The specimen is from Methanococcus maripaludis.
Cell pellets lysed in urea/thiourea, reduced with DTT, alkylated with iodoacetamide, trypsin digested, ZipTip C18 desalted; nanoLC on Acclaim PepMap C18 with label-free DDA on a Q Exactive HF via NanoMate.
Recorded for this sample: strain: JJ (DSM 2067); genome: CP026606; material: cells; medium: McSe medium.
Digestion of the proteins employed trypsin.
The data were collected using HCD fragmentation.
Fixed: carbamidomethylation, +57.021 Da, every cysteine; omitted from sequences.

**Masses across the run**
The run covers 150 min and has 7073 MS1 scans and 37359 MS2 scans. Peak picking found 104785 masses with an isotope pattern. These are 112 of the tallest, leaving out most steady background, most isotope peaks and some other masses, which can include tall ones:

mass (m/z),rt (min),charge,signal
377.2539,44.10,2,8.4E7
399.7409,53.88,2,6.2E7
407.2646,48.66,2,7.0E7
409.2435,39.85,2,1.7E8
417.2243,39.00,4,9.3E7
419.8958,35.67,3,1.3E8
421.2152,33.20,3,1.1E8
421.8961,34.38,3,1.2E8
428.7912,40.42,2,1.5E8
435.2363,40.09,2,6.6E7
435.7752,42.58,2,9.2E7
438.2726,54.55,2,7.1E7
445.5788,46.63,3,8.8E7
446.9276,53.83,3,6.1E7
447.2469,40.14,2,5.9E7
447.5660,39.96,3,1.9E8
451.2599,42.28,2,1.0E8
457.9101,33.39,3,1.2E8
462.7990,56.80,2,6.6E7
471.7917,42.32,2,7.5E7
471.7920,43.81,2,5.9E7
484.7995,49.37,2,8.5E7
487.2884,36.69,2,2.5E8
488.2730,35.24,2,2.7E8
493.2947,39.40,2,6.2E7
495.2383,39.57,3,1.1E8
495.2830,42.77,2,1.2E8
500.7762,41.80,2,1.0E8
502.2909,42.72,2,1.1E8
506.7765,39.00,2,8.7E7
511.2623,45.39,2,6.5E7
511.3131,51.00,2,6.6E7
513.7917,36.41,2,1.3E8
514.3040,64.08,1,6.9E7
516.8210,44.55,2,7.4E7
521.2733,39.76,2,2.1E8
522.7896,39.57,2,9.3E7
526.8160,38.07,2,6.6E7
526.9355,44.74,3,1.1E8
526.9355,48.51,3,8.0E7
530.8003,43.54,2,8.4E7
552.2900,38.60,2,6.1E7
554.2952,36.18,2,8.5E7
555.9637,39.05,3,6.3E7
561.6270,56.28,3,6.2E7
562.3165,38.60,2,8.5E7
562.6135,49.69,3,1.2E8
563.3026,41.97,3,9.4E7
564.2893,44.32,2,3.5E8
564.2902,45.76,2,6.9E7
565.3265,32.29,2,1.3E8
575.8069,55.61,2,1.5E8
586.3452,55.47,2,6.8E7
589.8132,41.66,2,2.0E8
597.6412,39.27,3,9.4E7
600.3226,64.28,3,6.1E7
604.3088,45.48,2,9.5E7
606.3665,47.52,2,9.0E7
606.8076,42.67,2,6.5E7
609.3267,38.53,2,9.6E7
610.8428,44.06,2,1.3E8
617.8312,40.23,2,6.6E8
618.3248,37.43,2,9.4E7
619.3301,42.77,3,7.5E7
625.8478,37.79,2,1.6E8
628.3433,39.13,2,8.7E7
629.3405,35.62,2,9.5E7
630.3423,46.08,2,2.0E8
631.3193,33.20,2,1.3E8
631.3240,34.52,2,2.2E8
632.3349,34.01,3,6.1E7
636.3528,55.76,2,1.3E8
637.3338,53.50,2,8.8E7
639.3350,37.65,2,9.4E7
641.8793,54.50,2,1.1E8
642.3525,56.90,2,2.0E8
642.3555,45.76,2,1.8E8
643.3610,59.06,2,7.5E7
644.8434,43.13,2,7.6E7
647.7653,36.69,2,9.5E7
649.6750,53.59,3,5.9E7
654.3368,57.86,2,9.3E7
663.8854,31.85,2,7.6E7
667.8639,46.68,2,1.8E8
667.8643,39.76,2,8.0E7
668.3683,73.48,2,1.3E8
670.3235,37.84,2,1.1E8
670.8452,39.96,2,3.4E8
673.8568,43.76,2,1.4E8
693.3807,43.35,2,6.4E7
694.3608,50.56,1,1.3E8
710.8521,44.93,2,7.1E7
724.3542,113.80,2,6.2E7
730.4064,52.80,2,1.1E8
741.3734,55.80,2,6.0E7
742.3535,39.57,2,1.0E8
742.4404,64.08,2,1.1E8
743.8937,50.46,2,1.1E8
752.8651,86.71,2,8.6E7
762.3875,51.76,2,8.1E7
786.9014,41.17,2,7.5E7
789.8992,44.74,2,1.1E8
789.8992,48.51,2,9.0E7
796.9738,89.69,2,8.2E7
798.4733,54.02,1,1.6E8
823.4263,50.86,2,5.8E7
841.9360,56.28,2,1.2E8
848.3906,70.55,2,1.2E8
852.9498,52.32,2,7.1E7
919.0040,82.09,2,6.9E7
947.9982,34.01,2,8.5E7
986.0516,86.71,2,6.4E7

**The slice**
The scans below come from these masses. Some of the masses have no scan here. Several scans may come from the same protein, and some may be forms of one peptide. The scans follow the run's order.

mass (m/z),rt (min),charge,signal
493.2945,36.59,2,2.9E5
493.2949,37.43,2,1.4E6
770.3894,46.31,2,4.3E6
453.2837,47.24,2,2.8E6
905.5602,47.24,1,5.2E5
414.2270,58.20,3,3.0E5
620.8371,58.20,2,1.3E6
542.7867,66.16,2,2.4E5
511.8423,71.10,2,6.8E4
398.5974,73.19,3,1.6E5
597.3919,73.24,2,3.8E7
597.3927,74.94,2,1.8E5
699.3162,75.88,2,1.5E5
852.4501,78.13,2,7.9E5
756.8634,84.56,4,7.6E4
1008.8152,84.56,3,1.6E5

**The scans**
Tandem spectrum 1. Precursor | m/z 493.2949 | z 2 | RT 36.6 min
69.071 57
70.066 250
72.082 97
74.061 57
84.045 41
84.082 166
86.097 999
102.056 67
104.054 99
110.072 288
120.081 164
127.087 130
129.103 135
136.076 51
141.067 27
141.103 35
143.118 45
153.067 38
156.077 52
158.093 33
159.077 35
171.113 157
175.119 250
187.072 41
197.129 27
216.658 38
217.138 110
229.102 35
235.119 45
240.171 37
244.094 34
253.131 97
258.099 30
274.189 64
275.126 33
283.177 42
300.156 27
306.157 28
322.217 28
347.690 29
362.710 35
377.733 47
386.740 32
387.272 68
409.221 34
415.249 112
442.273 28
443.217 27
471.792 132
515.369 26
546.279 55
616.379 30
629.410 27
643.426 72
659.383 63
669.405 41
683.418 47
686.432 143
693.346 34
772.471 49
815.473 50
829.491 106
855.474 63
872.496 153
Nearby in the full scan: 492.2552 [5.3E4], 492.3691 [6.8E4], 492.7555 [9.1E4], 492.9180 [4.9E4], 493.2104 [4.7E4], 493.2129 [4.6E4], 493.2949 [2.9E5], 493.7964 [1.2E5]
Interpreted peaks: 72.08 -> imm. V, 84.08 -> imm. K-NH3, 86.10 -> imm. L/I, 143.12 -> a1+, 158.09 -> y1-NH3+, 171.11 -> b1+, 175.12 -> y1+, 274.19 -> y2+, 387.27 -> y3+, 815.47 -> y8+
Possible identities:
1. (+42.01)-KGLGSNIVR: 0.15
2. K(+42.01)GLGSNIVR: 0.10
3. none of these: 0.75
From: Large ribosomal subunit protein uL14 (rpl14, Q6LXE3), if the peptide is right

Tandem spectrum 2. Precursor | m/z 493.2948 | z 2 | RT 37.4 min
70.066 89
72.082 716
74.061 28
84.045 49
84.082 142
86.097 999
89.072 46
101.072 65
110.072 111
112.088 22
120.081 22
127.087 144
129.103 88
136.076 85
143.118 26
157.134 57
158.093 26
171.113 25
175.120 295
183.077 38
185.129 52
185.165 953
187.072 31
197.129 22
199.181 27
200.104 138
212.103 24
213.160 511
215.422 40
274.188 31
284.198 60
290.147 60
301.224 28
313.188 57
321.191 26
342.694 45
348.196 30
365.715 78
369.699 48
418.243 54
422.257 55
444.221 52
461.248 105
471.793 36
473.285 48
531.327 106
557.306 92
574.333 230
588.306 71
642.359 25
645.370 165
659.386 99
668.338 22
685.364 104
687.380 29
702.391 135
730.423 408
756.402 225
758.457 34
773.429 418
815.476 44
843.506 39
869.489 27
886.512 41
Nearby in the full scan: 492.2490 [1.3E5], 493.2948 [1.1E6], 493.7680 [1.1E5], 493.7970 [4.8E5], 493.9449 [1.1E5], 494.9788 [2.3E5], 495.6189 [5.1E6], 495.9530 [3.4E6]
Interpreted peaks: 72.08 -> imm. V, 86.10 -> imm. L/I, 112.09 -> imm. R-NH3, 143.12 -> a1+, 158.09 -> y1-NH3+, 175.12 -> y1+, 274.19 -> y2+, 645.37 -> y6+, 758.46 -> y7+, 815.48 -> y8+
Possible identities:
1. K(+42.01)GLGSNIVR: 0.35
2. (+42.01)-KGLGSNIVR: 0.20
3. none of these: 0.45
From: Large ribosomal subunit protein uL14 (rpl14, Q6LXE3), if the peptide is right

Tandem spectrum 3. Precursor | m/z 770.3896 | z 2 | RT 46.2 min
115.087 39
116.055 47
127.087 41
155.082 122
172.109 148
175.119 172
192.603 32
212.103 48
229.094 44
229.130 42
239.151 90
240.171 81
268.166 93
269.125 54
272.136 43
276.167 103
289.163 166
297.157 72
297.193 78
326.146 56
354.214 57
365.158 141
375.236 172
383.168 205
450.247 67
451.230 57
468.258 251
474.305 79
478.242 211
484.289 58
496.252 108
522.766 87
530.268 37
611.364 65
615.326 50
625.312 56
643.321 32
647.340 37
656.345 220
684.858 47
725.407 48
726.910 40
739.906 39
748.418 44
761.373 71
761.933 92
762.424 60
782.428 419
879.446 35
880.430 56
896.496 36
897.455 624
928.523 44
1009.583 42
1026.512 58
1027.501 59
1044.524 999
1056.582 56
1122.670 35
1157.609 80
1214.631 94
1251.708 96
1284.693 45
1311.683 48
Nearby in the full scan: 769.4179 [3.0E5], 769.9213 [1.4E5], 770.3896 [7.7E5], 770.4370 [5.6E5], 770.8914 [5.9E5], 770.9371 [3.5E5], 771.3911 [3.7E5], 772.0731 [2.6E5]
Interpreted peaks: none
Possible identities: none found
Some peaks fit a peptide that may have been co-isolated: VRVEQGNLIIENR, 2+, precursor 770.44. Ions: 175.12 -> y1+, 289.16 -> y2+, 484.29 -> b4+, 896.50 -> b8+, 928.52 -> y8+, 1009.58 -> b9+, 1056.58 -> y9+, 1122.67 -> b10+, 1251.71 -> b11+, 1284.69 -> y11+

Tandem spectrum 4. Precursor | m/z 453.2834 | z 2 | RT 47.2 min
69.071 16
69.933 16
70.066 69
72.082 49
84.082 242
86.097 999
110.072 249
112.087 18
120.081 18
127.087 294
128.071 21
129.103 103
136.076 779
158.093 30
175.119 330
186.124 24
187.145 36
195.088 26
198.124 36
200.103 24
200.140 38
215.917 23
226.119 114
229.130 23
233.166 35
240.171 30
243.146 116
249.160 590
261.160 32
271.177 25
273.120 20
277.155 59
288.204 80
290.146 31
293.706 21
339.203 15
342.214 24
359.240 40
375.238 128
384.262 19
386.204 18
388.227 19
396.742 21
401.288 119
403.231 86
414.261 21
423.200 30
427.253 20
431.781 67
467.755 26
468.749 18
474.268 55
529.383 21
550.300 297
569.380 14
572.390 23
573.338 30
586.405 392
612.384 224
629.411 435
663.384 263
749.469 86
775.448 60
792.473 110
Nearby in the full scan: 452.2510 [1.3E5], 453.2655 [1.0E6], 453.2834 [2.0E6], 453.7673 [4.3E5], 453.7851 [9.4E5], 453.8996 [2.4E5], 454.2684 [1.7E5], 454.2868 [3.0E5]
Interpreted peaks: 86.10 -> imm. L/I, 112.09 -> imm. R-NH3, 136.08 -> imm. Y, 158.09 -> y1-NH3+, 175.12 -> y1+, 229.13 -> int GK(+43.01), 249.16 -> a2+, 271.18 -> y2-NH3+, 277.16 -> b2+, 288.20 -> y2+, 342.21 -> int GK(+43.01)L, 384.26 -> y3-NH3+, 388.23 -> y6-NH3++, 396.74 -> y6++, 401.29 -> y3+, 572.39 -> y4+, 612.38 -> y5-NH3+, 629.41 -> y5+, 775.45 -> y6-NH3+, 792.47 -> y6+
Possible identities:
1. LYGK(+43.01)LIR: 0.90
From: tRNA pseudouridine synthase Pus10 (pus10, A0A8T4H5E1)

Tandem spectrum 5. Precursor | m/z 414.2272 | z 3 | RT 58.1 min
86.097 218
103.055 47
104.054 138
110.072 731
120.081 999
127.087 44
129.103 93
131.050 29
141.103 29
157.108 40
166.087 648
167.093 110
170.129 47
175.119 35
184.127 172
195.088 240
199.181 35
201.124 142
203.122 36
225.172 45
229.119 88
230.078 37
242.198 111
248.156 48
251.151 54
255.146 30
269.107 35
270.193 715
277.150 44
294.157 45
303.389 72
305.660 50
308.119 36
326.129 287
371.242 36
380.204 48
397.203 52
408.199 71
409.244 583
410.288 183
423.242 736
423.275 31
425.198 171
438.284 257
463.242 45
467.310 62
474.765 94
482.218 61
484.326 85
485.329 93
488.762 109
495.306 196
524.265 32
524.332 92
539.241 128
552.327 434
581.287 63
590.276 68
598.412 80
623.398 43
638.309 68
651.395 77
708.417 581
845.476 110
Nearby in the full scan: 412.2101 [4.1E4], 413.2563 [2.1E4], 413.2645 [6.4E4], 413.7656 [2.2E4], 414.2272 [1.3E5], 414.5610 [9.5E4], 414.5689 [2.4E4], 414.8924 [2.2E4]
Interpreted peaks: 86.10 -> imm. L/I, 104.05 -> imm. M, 110.07 -> imm. H, 120.08 -> imm. F, 127.09 -> b2-NH3++, 166.09 -> y1+, 167.09 -> int GH-CO, 175.12 -> b3-H2O++, 184.13 -> b3++, 195.09 -> int GH, 242.20 -> a2+, 248.16 -> b5++, 269.11 -> int HM, 270.19 -> b2+, 294.16 -> int VGH, 326.13 -> int GHM, 410.29 -> a4+, 423.24 -> b9++, 425.20 -> int VGHM, 438.28 -> b4+, 467.31 -> a5+, 488.76 -> b10++, 495.31 -> b5+, 524.33 -> a6+, 552.33 -> b6+, 590.28 -> y5+, 623.40 -> a7+, 651.40 -> b7+, 708.42 -> b8+, 845.48 -> b9+
Possible identities:
1. RLPAGGVGHMVF: 0.99
From: Large ribosomal subunit protein uL14 (rpl14, Q6LXE3)

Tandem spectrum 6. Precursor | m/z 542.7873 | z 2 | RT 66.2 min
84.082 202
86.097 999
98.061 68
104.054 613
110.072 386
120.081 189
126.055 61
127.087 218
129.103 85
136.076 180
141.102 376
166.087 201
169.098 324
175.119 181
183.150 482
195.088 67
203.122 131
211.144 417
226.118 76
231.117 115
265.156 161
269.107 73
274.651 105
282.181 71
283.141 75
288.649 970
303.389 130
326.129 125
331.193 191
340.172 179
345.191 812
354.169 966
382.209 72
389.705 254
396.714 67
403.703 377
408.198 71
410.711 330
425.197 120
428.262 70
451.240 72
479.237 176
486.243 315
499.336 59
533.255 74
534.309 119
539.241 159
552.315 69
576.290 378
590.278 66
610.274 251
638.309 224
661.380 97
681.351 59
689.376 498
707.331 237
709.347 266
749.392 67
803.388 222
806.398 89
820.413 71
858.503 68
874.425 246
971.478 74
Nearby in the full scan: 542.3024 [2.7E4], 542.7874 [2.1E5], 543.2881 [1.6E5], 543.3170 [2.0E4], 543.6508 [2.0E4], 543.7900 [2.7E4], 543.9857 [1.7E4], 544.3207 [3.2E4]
Relative to scan 5, the neutral mass is about 156.10 Da lighter. The peaks in common include that scan's y1+ and y5+. Moved by the same mass, divided by the ion's charge: scan 5's b4+ to 282.18 (b3+ here), b8+ to 552.32 (b7+ here), b9+ to 689.38 (b8+ here), b9++ to 345.19 (b8++ here), b10++ to 410.71 (b9++ here).
Interpreted peaks: 86.10 -> imm. L/I, 104.05 -> imm. M, 110.07 -> imm. H, 120.08 -> imm. F, 141.10 -> int PA-CO, 166.09 -> y1+, 169.10 -> int PA, 183.15 -> a2+, 195.09 -> int GH, 203.12 -> int MV-CO, 211.14 -> b2+, 226.12 -> int PAG, 231.12 -> int MV, 265.16 -> y2+, 269.11 -> int HM, 282.18 -> b3+, 283.14 -> int PAGG, 326.13 -> int GHM, 345.19 -> b8++, 382.21 -> int PAGGV, 410.71 -> b9++, 425.20 -> int VGHM, 451.24 -> b10-H2O++, 486.24 -> y10++, 533.26 -> y4+, 534.31 -> b7-H2O+, 552.32 -> b7+, 590.28 -> y5+, 661.38 -> a8+, 689.38 -> b8+, 803.39 -> y8+, 820.41 -> b9+, 874.43 -> y9+, 971.48 -> y10+
Possible identities:
1. LPAGGVGHMVF: 0.99
From: Large ribosomal subunit protein uL14 (rpl14, Q6LXE3)

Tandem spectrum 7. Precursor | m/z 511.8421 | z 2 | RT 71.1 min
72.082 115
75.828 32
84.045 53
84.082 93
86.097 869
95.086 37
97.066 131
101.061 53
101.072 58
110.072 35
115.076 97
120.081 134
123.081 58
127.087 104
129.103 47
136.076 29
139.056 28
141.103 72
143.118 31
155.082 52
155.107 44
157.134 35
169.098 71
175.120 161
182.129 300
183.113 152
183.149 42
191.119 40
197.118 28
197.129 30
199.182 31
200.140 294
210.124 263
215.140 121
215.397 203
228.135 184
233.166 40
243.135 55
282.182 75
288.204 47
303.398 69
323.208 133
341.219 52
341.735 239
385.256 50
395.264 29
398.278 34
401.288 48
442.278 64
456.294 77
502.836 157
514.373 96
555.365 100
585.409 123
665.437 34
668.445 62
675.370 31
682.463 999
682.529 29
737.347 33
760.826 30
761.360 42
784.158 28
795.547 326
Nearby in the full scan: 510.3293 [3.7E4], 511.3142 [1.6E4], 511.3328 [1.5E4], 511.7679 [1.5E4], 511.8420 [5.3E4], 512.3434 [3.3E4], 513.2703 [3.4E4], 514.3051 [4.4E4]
Interpreted peaks: 72.08 -> imm. V, 84.05 -> imm. Q-NH3, 86.10 -> imm. L/I, 101.07 -> a1+, 141.10 -> int PA-CO, 169.10 -> int PA, 175.12 -> y1+, 200.14 -> a2+, 210.12 -> b2-H2O+, 228.14 -> b2+, 282.18 -> int LPA, 288.20 -> y2+, 323.21 -> b3-H2O+, 341.22 -> b3+, 341.74 -> y6++, 395.26 -> int LPAI, 398.28 -> y7++, 401.29 -> y3+, 502.84 -> precursor-H2O++, 514.37 -> y4+, 585.41 -> y5+, 665.44 -> y6-NH3+, 682.46 -> y6+, 795.55 -> y7+
Possible identities:
1. QVLPAIIIR: 0.99
From: Large ribosomal subunit protein uL14 (rpl14, Q6LXE3)

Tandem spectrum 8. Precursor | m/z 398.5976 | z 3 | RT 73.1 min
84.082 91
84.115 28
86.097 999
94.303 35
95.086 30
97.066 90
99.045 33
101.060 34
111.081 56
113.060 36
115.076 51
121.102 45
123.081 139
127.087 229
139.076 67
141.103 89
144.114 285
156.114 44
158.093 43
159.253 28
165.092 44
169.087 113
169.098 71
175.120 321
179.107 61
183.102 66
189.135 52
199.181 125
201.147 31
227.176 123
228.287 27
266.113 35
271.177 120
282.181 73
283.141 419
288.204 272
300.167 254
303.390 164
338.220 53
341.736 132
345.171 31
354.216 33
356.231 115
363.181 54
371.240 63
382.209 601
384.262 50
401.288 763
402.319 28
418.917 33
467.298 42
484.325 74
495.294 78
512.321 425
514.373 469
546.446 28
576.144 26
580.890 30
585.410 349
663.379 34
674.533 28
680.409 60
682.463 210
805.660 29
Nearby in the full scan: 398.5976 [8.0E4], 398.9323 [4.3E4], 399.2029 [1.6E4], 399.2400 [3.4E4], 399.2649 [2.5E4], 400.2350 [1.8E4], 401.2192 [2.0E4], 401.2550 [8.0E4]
Against scan 7, the neutral mass is about 171.10 Da heavier. Shared peaks include scan 7's y1+, y2+, y3+, y4+, y5+, y6+ and y6++. Moved by the same mass: that scan's b3+ to 512.32 (b4+ here).
Interpreted peaks: 86.10 -> imm. L/I, 141.10 -> int PA-CO, 144.11 -> a1+, 158.09 -> y1-NH3+, 169.10 -> int PA, 175.12 -> y1+, 199.18 -> int II-CO, 201.15 -> y3++, 227.18 -> int II, 271.18 -> y2-NH3+, 282.18 -> int LPA, 283.14 -> b2-NH3+, 288.20 -> y2+, 300.17 -> b2+, 341.74 -> y6++, 371.24 -> a3+, 382.21 -> b3-NH3+, 384.26 -> y3-NH3+, 401.29 -> y3+, 484.33 -> a4+, 495.29 -> b4-NH3+, 512.32 -> b4+, 514.37 -> y4+, 585.41 -> y5+, 663.38 -> b6-NH3+, 680.41 -> b6+, 682.46 -> y6+
Possible identities:
1. K(+43.01)QVLPAIIIR: 0.80
2. (+43.01)-KQVLPAIIIR: 0.10
From: Large ribosomal subunit protein uL14 (rpl14, Q6LXE3)

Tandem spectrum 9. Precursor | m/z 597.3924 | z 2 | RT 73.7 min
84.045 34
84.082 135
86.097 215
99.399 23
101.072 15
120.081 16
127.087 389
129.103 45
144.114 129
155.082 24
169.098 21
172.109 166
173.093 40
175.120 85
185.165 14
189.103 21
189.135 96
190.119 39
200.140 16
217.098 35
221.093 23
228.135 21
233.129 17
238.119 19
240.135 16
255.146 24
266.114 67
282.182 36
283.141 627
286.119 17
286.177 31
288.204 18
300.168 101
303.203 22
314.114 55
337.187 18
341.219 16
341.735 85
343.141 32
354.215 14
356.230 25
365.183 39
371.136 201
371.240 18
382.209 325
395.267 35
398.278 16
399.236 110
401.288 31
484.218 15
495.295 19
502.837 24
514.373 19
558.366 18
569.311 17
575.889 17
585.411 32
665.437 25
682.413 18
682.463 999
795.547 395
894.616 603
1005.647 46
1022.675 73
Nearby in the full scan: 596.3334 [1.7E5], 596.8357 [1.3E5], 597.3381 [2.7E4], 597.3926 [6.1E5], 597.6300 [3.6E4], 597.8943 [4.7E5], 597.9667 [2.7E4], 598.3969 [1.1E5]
Against scan 7, the neutral mass is about 171.10 Da heavier. Recurring here: that scan's y2+, y3+, y4+, y5+, y6+, y6++, y7+ and y7++. Moved by the same mass: scan 7's b2+ to 399.24 (b3+ here).
Interpreted peaks: 84.05 -> imm. Q-NH3, 86.10 -> imm. L/I, 101.07 -> imm. Q, 144.11 -> a1+, 169.10 -> int PA, 175.12 -> y1+, 200.14 -> int QV-CO, 228.14 -> int QV, 282.18 -> int LPA, 283.14 -> b2-NH3+, 288.20 -> y2+, 300.17 -> b2+, 341.22 -> int QVL, 341.74 -> y6++, 371.24 -> a3+, 382.21 -> b3-NH3+, 395.27 -> int LPAI, 398.28 -> y7++, 399.24 -> b3+, 401.29 -> y3+, 495.30 -> b4-NH3+, 514.37 -> y4+, 585.41 -> y5+, 665.44 -> y6-NH3+, 682.46 -> y6+, 795.55 -> y7+, 894.62 -> y8+, 1005.65 -> y9-NH3+, 1022.68 -> y9+
Possible identities:
1. K(+43.01)QVLPAIIIR: 0.65
2. (+43.01)-KQVLPAIIIR: 0.20
From: Large ribosomal subunit protein uL14 (rpl14, Q6LXE3)

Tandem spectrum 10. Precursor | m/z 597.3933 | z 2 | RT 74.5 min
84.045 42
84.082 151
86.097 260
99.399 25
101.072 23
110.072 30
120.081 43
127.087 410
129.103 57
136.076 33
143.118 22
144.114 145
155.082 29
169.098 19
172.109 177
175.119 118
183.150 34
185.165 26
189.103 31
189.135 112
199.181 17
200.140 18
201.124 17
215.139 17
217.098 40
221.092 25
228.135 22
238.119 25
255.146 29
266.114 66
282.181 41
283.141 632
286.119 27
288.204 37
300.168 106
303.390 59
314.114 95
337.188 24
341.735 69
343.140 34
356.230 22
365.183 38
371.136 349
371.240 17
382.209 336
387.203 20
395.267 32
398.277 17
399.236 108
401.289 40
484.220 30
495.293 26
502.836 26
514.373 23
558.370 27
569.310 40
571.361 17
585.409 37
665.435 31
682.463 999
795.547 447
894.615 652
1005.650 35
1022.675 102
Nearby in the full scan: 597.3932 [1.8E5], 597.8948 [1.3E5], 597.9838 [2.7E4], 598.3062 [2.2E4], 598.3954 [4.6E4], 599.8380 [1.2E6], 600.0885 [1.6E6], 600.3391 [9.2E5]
Compared with scan 7, this peptide measures about 171.10 Da heavier. The peaks in common include scan 7's y2+, y3+, y4+, y5+, y6+, y6++, y7+ and y7++. Moved by the same mass: that scan's b2+ to 399.24 (b3+ here).
Interpreted peaks: 84.05 -> imm. Q-NH3, 86.10 -> imm. L/I, 101.07 -> imm. Q, 144.11 -> a1+, 169.10 -> int PA, 175.12 -> y1+, 200.14 -> int QV-CO, 228.14 -> int QV, 282.18 -> int LPA, 283.14 -> b2-NH3+, 288.20 -> y2+, 300.17 -> b2+, 341.74 -> y6++, 371.24 -> a3+, 382.21 -> b3-NH3+, 395.27 -> int LPAI, 398.28 -> y7++, 399.24 -> b3+, 401.29 -> y3+, 495.29 -> b4-NH3+, 514.37 -> y4+, 585.41 -> y5+, 665.44 -> y6-NH3+, 682.46 -> y6+, 795.55 -> y7+, 894.62 -> y8+, 1005.65 -> y9-NH3+, 1022.68 -> y9+
Possible identities:
1. K(+43.01)QVLPAIIIR: 0.65
2. (+43.01)-KQVLPAIIIR: 0.25
From: Large ribosomal subunit protein uL14 (rpl14, Q6LXE3)

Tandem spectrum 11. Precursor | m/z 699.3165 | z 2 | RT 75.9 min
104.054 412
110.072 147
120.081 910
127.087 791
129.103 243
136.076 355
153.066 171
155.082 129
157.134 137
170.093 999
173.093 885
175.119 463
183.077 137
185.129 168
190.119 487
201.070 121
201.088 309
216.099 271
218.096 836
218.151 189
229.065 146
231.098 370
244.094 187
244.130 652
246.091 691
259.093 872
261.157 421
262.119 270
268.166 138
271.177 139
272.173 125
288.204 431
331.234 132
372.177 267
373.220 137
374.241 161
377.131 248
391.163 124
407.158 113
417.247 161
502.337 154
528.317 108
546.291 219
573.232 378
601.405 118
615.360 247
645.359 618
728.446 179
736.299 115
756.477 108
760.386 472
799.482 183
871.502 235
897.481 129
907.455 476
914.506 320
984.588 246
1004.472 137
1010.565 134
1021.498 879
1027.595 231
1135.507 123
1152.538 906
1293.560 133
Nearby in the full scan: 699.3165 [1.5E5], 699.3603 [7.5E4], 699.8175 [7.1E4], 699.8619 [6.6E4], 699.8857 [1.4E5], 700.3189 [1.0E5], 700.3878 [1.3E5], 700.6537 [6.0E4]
Interpreted peaks: 104.05 -> imm. M, 120.08 -> imm. F, 175.12 -> y1+, 218.10 -> a2+, 229.07 -> b2-NH3+, 231.10 -> int EE-CO, 246.09 -> b2+, 259.09 -> int EE, 262.12 -> int NF, 271.18 -> y2-NH3+, 288.20 -> y2+, 372.18 -> int EEL, 377.13 -> b3+, 417.25 -> y3+, 546.29 -> y4+, 645.36 -> y5+, 760.39 -> y6+, 907.46 -> y7+, 1004.47 -> y8-NH3+, 1021.50 -> y8+, 1135.51 -> y9-NH3+, 1152.54 -> y9+
Possible identities:
1. NMMNFDVEELR: 0.99
From: Putative tRNA/rRNA methyltransferase (MMJJ_07250, A0A2L1CB65)

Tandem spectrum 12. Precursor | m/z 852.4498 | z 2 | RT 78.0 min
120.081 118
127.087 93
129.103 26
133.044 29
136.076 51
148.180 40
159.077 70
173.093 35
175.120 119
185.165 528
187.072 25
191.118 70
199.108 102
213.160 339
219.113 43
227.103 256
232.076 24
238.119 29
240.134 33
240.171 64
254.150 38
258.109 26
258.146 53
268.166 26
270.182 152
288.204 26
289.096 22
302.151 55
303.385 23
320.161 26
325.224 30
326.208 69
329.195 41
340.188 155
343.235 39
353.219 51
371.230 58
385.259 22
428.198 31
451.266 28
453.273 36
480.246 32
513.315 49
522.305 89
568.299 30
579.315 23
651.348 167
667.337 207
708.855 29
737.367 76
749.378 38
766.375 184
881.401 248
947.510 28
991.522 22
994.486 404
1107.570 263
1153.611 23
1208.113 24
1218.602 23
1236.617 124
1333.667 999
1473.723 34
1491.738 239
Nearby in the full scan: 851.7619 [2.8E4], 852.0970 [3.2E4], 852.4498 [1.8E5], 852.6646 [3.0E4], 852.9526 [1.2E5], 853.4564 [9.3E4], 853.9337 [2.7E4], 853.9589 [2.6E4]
Interpreted peaks: 136.08 -> imm. Y, 159.08 -> int GT, 175.12 -> y1+, 185.17 -> a2+, 199.11 -> int TP, 213.16 -> b2+, 227.10 -> int PE, 240.13 -> int VGT-H2O, 258.15 -> int VGT, 270.18 -> b3+, 288.20 -> y2+, 340.19 -> int PEI, 343.24 -> a4+, 353.22 -> b4-H2O+, 371.23 -> b4+, 451.27 -> y3+, 453.27 -> int PEIL, 522.31 -> y4+, 568.30 -> int PEILD, 579.32 -> b6-H2O+, 651.35 -> y5+, 667.34 -> y11++, 708.86 -> y12-H2O++, 737.37 -> y13-H2O++, 766.38 -> y6+, 881.40 -> y7+, 994.49 -> y8+, 1107.57 -> y9+, 1218.60 -> y10-H2O+, 1236.62 -> y10+, 1333.67 -> y11+, 1473.72 -> y13-H2O+, 1491.74 -> y13+
Possible identities:
1. IVGTPEILDDEAYIR: 0.99
From: Putative tRNA/rRNA methyltransferase (MMJJ_07250, A0A2L1CB65)

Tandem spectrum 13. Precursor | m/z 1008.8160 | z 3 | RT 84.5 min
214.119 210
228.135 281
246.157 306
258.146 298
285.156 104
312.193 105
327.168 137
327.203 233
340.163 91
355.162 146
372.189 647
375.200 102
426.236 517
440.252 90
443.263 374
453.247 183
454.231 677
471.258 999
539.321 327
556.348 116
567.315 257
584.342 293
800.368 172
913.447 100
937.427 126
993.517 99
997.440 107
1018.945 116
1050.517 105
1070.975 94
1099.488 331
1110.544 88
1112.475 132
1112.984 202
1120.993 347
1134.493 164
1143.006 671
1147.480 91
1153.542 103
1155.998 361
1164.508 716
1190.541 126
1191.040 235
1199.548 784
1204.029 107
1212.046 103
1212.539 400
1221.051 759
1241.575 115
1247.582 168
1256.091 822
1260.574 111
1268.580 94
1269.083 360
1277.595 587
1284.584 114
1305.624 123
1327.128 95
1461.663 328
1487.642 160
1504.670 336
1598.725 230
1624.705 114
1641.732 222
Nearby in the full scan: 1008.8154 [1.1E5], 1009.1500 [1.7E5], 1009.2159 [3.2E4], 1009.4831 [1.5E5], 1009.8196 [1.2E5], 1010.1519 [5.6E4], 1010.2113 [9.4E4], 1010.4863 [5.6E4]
Interpreted peaks: 214.12 -> int NV, 228.14 -> int LN, 246.16 -> y2+, 258.15 -> b3+, 285.16 -> int GLN, 327.20 -> int LNV, 355.16 -> b4-NH3+, 372.19 -> b4+, 375.20 -> y3+, 443.26 -> a5+, 453.25 -> b5-H2O+, 454.23 -> b5-NH3+, 471.26 -> b5+, 556.35 -> a6+, 567.32 -> b6-NH3+, 584.34 -> b6+, 993.52 -> y8+, 1018.95 -> y17++, 1112.48 -> y19-NH3++, 1112.98 -> y19-NH3++ M+1, 1120.99 -> y19++, 1153.54 -> y9+, 1156.00 -> y20-NH3++, 1164.51 -> y20++, 1212.05 -> y21-H2O++, 1212.54 -> y21-NH3++, 1221.05 -> y21++, 1268.58 -> y22-H2O++, 1269.08 -> y22-NH3++, 1277.60 -> y22++, 1284.58 -> y10+, 1327.13 -> y23++, 1487.64 -> y12-NH3+, 1504.67 -> y12+, 1624.71 -> y13-NH3+, 1641.73 -> y13+
Possible identities:
1. SGLNVILSGFSGNHHGYMCGYNIK(+43.01)EAR: 0.30
2. none of these: 0.70
From: 5,10-methenyltetrahydromethanopterin hydrogenase cofactor biosynthesis protein HmdC (HNP85_001560, A0A8T4H5Z3), if the peptide is right

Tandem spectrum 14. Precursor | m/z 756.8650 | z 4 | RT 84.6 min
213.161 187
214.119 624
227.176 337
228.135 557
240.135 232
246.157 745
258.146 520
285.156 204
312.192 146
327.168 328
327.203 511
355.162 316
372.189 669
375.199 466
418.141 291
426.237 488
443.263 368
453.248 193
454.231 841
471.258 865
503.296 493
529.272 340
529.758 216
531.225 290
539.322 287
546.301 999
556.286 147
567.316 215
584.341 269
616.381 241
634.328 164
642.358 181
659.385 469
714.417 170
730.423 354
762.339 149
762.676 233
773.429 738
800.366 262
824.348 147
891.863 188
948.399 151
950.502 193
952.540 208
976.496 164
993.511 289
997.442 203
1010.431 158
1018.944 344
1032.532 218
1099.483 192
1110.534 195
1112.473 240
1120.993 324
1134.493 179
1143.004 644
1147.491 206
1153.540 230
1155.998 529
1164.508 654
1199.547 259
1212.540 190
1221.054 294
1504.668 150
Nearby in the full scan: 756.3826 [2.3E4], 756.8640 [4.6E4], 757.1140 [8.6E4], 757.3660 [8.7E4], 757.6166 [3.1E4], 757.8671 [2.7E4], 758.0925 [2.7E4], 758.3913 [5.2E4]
Interpreted peaks: 213.16 -> int VI, 214.12 -> int NV, 227.18 -> int IL, 228.14 -> int LN, 240.14 -> b3-H2O+, 246.16 -> y2+, 258.15 -> b3+, 285.16 -> int GLN, 327.20 -> int LNV, 355.16 -> b4-NH3+, 372.19 -> b4+, 375.20 -> y3+, 443.26 -> a5+, 453.25 -> b5-H2O+, 454.23 -> b5-NH3+, 471.26 -> b5+, 529.27 -> y4-NH3+, 546.30 -> y4+, 567.32 -> b6-NH3+, 584.34 -> b6+, 642.36 -> y5-NH3+, 659.39 -> y5+, 773.43 -> y6+, 976.50 -> y8-NH3+, 993.51 -> y8+, 1010.43 -> y17-NH3++, 1018.94 -> y17++, 1112.47 -> y19-NH3++, 1120.99 -> y19++, 1153.54 -> y9+, 1156.00 -> y20-NH3++, 1164.51 -> y20++, 1212.54 -> y21-NH3++, 1221.05 -> y21++, 1504.67 -> y12+
Possible identities:
1. SGLNVILSGFSGNHHGYMCGYNIK(+43.01)EAR: 0.90
From: 5,10-methenyltetrahydromethanopterin hydrogenase cofactor biosynthesis protein HmdC (HNP85_001560, A0A8T4H5Z3)

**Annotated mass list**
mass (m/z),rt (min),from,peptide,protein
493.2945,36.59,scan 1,(+42.01)-KGLGSNIVR (only a guess),"rpl14, if the peptide is right"
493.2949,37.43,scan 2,K(+42.01)GLGSNIVR (only a guess),"rpl14, if the peptide is right"
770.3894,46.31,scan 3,unassigned,-
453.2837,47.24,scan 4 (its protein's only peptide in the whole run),LYGK(+43.01)LIR,pus10 (rests on one peptide)
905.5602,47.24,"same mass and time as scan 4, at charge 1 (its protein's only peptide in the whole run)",LYGK(+43.01)LIR,pus10 (rests on one peptide)
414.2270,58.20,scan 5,RLPAGGVGHMVF,rpl14
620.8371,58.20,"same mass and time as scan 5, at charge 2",RLPAGGVGHMVF,rpl14
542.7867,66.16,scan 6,LPAGGVGHMVF,rpl14
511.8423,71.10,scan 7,QVLPAIIIR,rpl14
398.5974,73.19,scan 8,K(+43.01)QVLPAIIIR (site uncertain),rpl14
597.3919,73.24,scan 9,K(+43.01)QVLPAIIIR (site uncertain),rpl14
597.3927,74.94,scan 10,K(+43.01)QVLPAIIIR (site uncertain),rpl14
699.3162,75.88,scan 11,NMMNFDVEELR,Putative tRNA/rRNA methyltransferase (A0A2L1CB65)
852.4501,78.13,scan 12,IVGTPEILDDEAYIR,Putative tRNA/rRNA methyltransferase (A0A2L1CB65)
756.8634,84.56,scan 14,SGLNVILSGFSGNHHGYMCGYNIK(+43.01)EAR,"5,10-methenyltetrahydromethanopterin hydrogenase cofactor biosynthesis protein HmdC (A0A8T4H5Z3)"
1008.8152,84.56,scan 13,SGLNVILSGFSGNHHGYMCGYNIK(+43.01)EAR (only a guess),"5,10-methenyltetrahydromethanopterin hydrogenase cofactor biosynthesis protein HmdC (A0A8T4H5Z3), if the peptide is right"

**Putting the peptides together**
- Scans 5, 6, 7, 8, 9 and 10: 4 peptides of Large ribosomal subunit protein uL14 (rpl14, Q6LXE3). These scans cover residues 43-54 and 66-75 of its 132 residues. Scans 1 and 2 may belong here too.
- Scans 11 and 12: 2 peptides of Putative tRNA/rRNA methyltransferase (MMJJ_07250, A0A2L1CB65). These scans cover residues 28-53 of its 240 residues.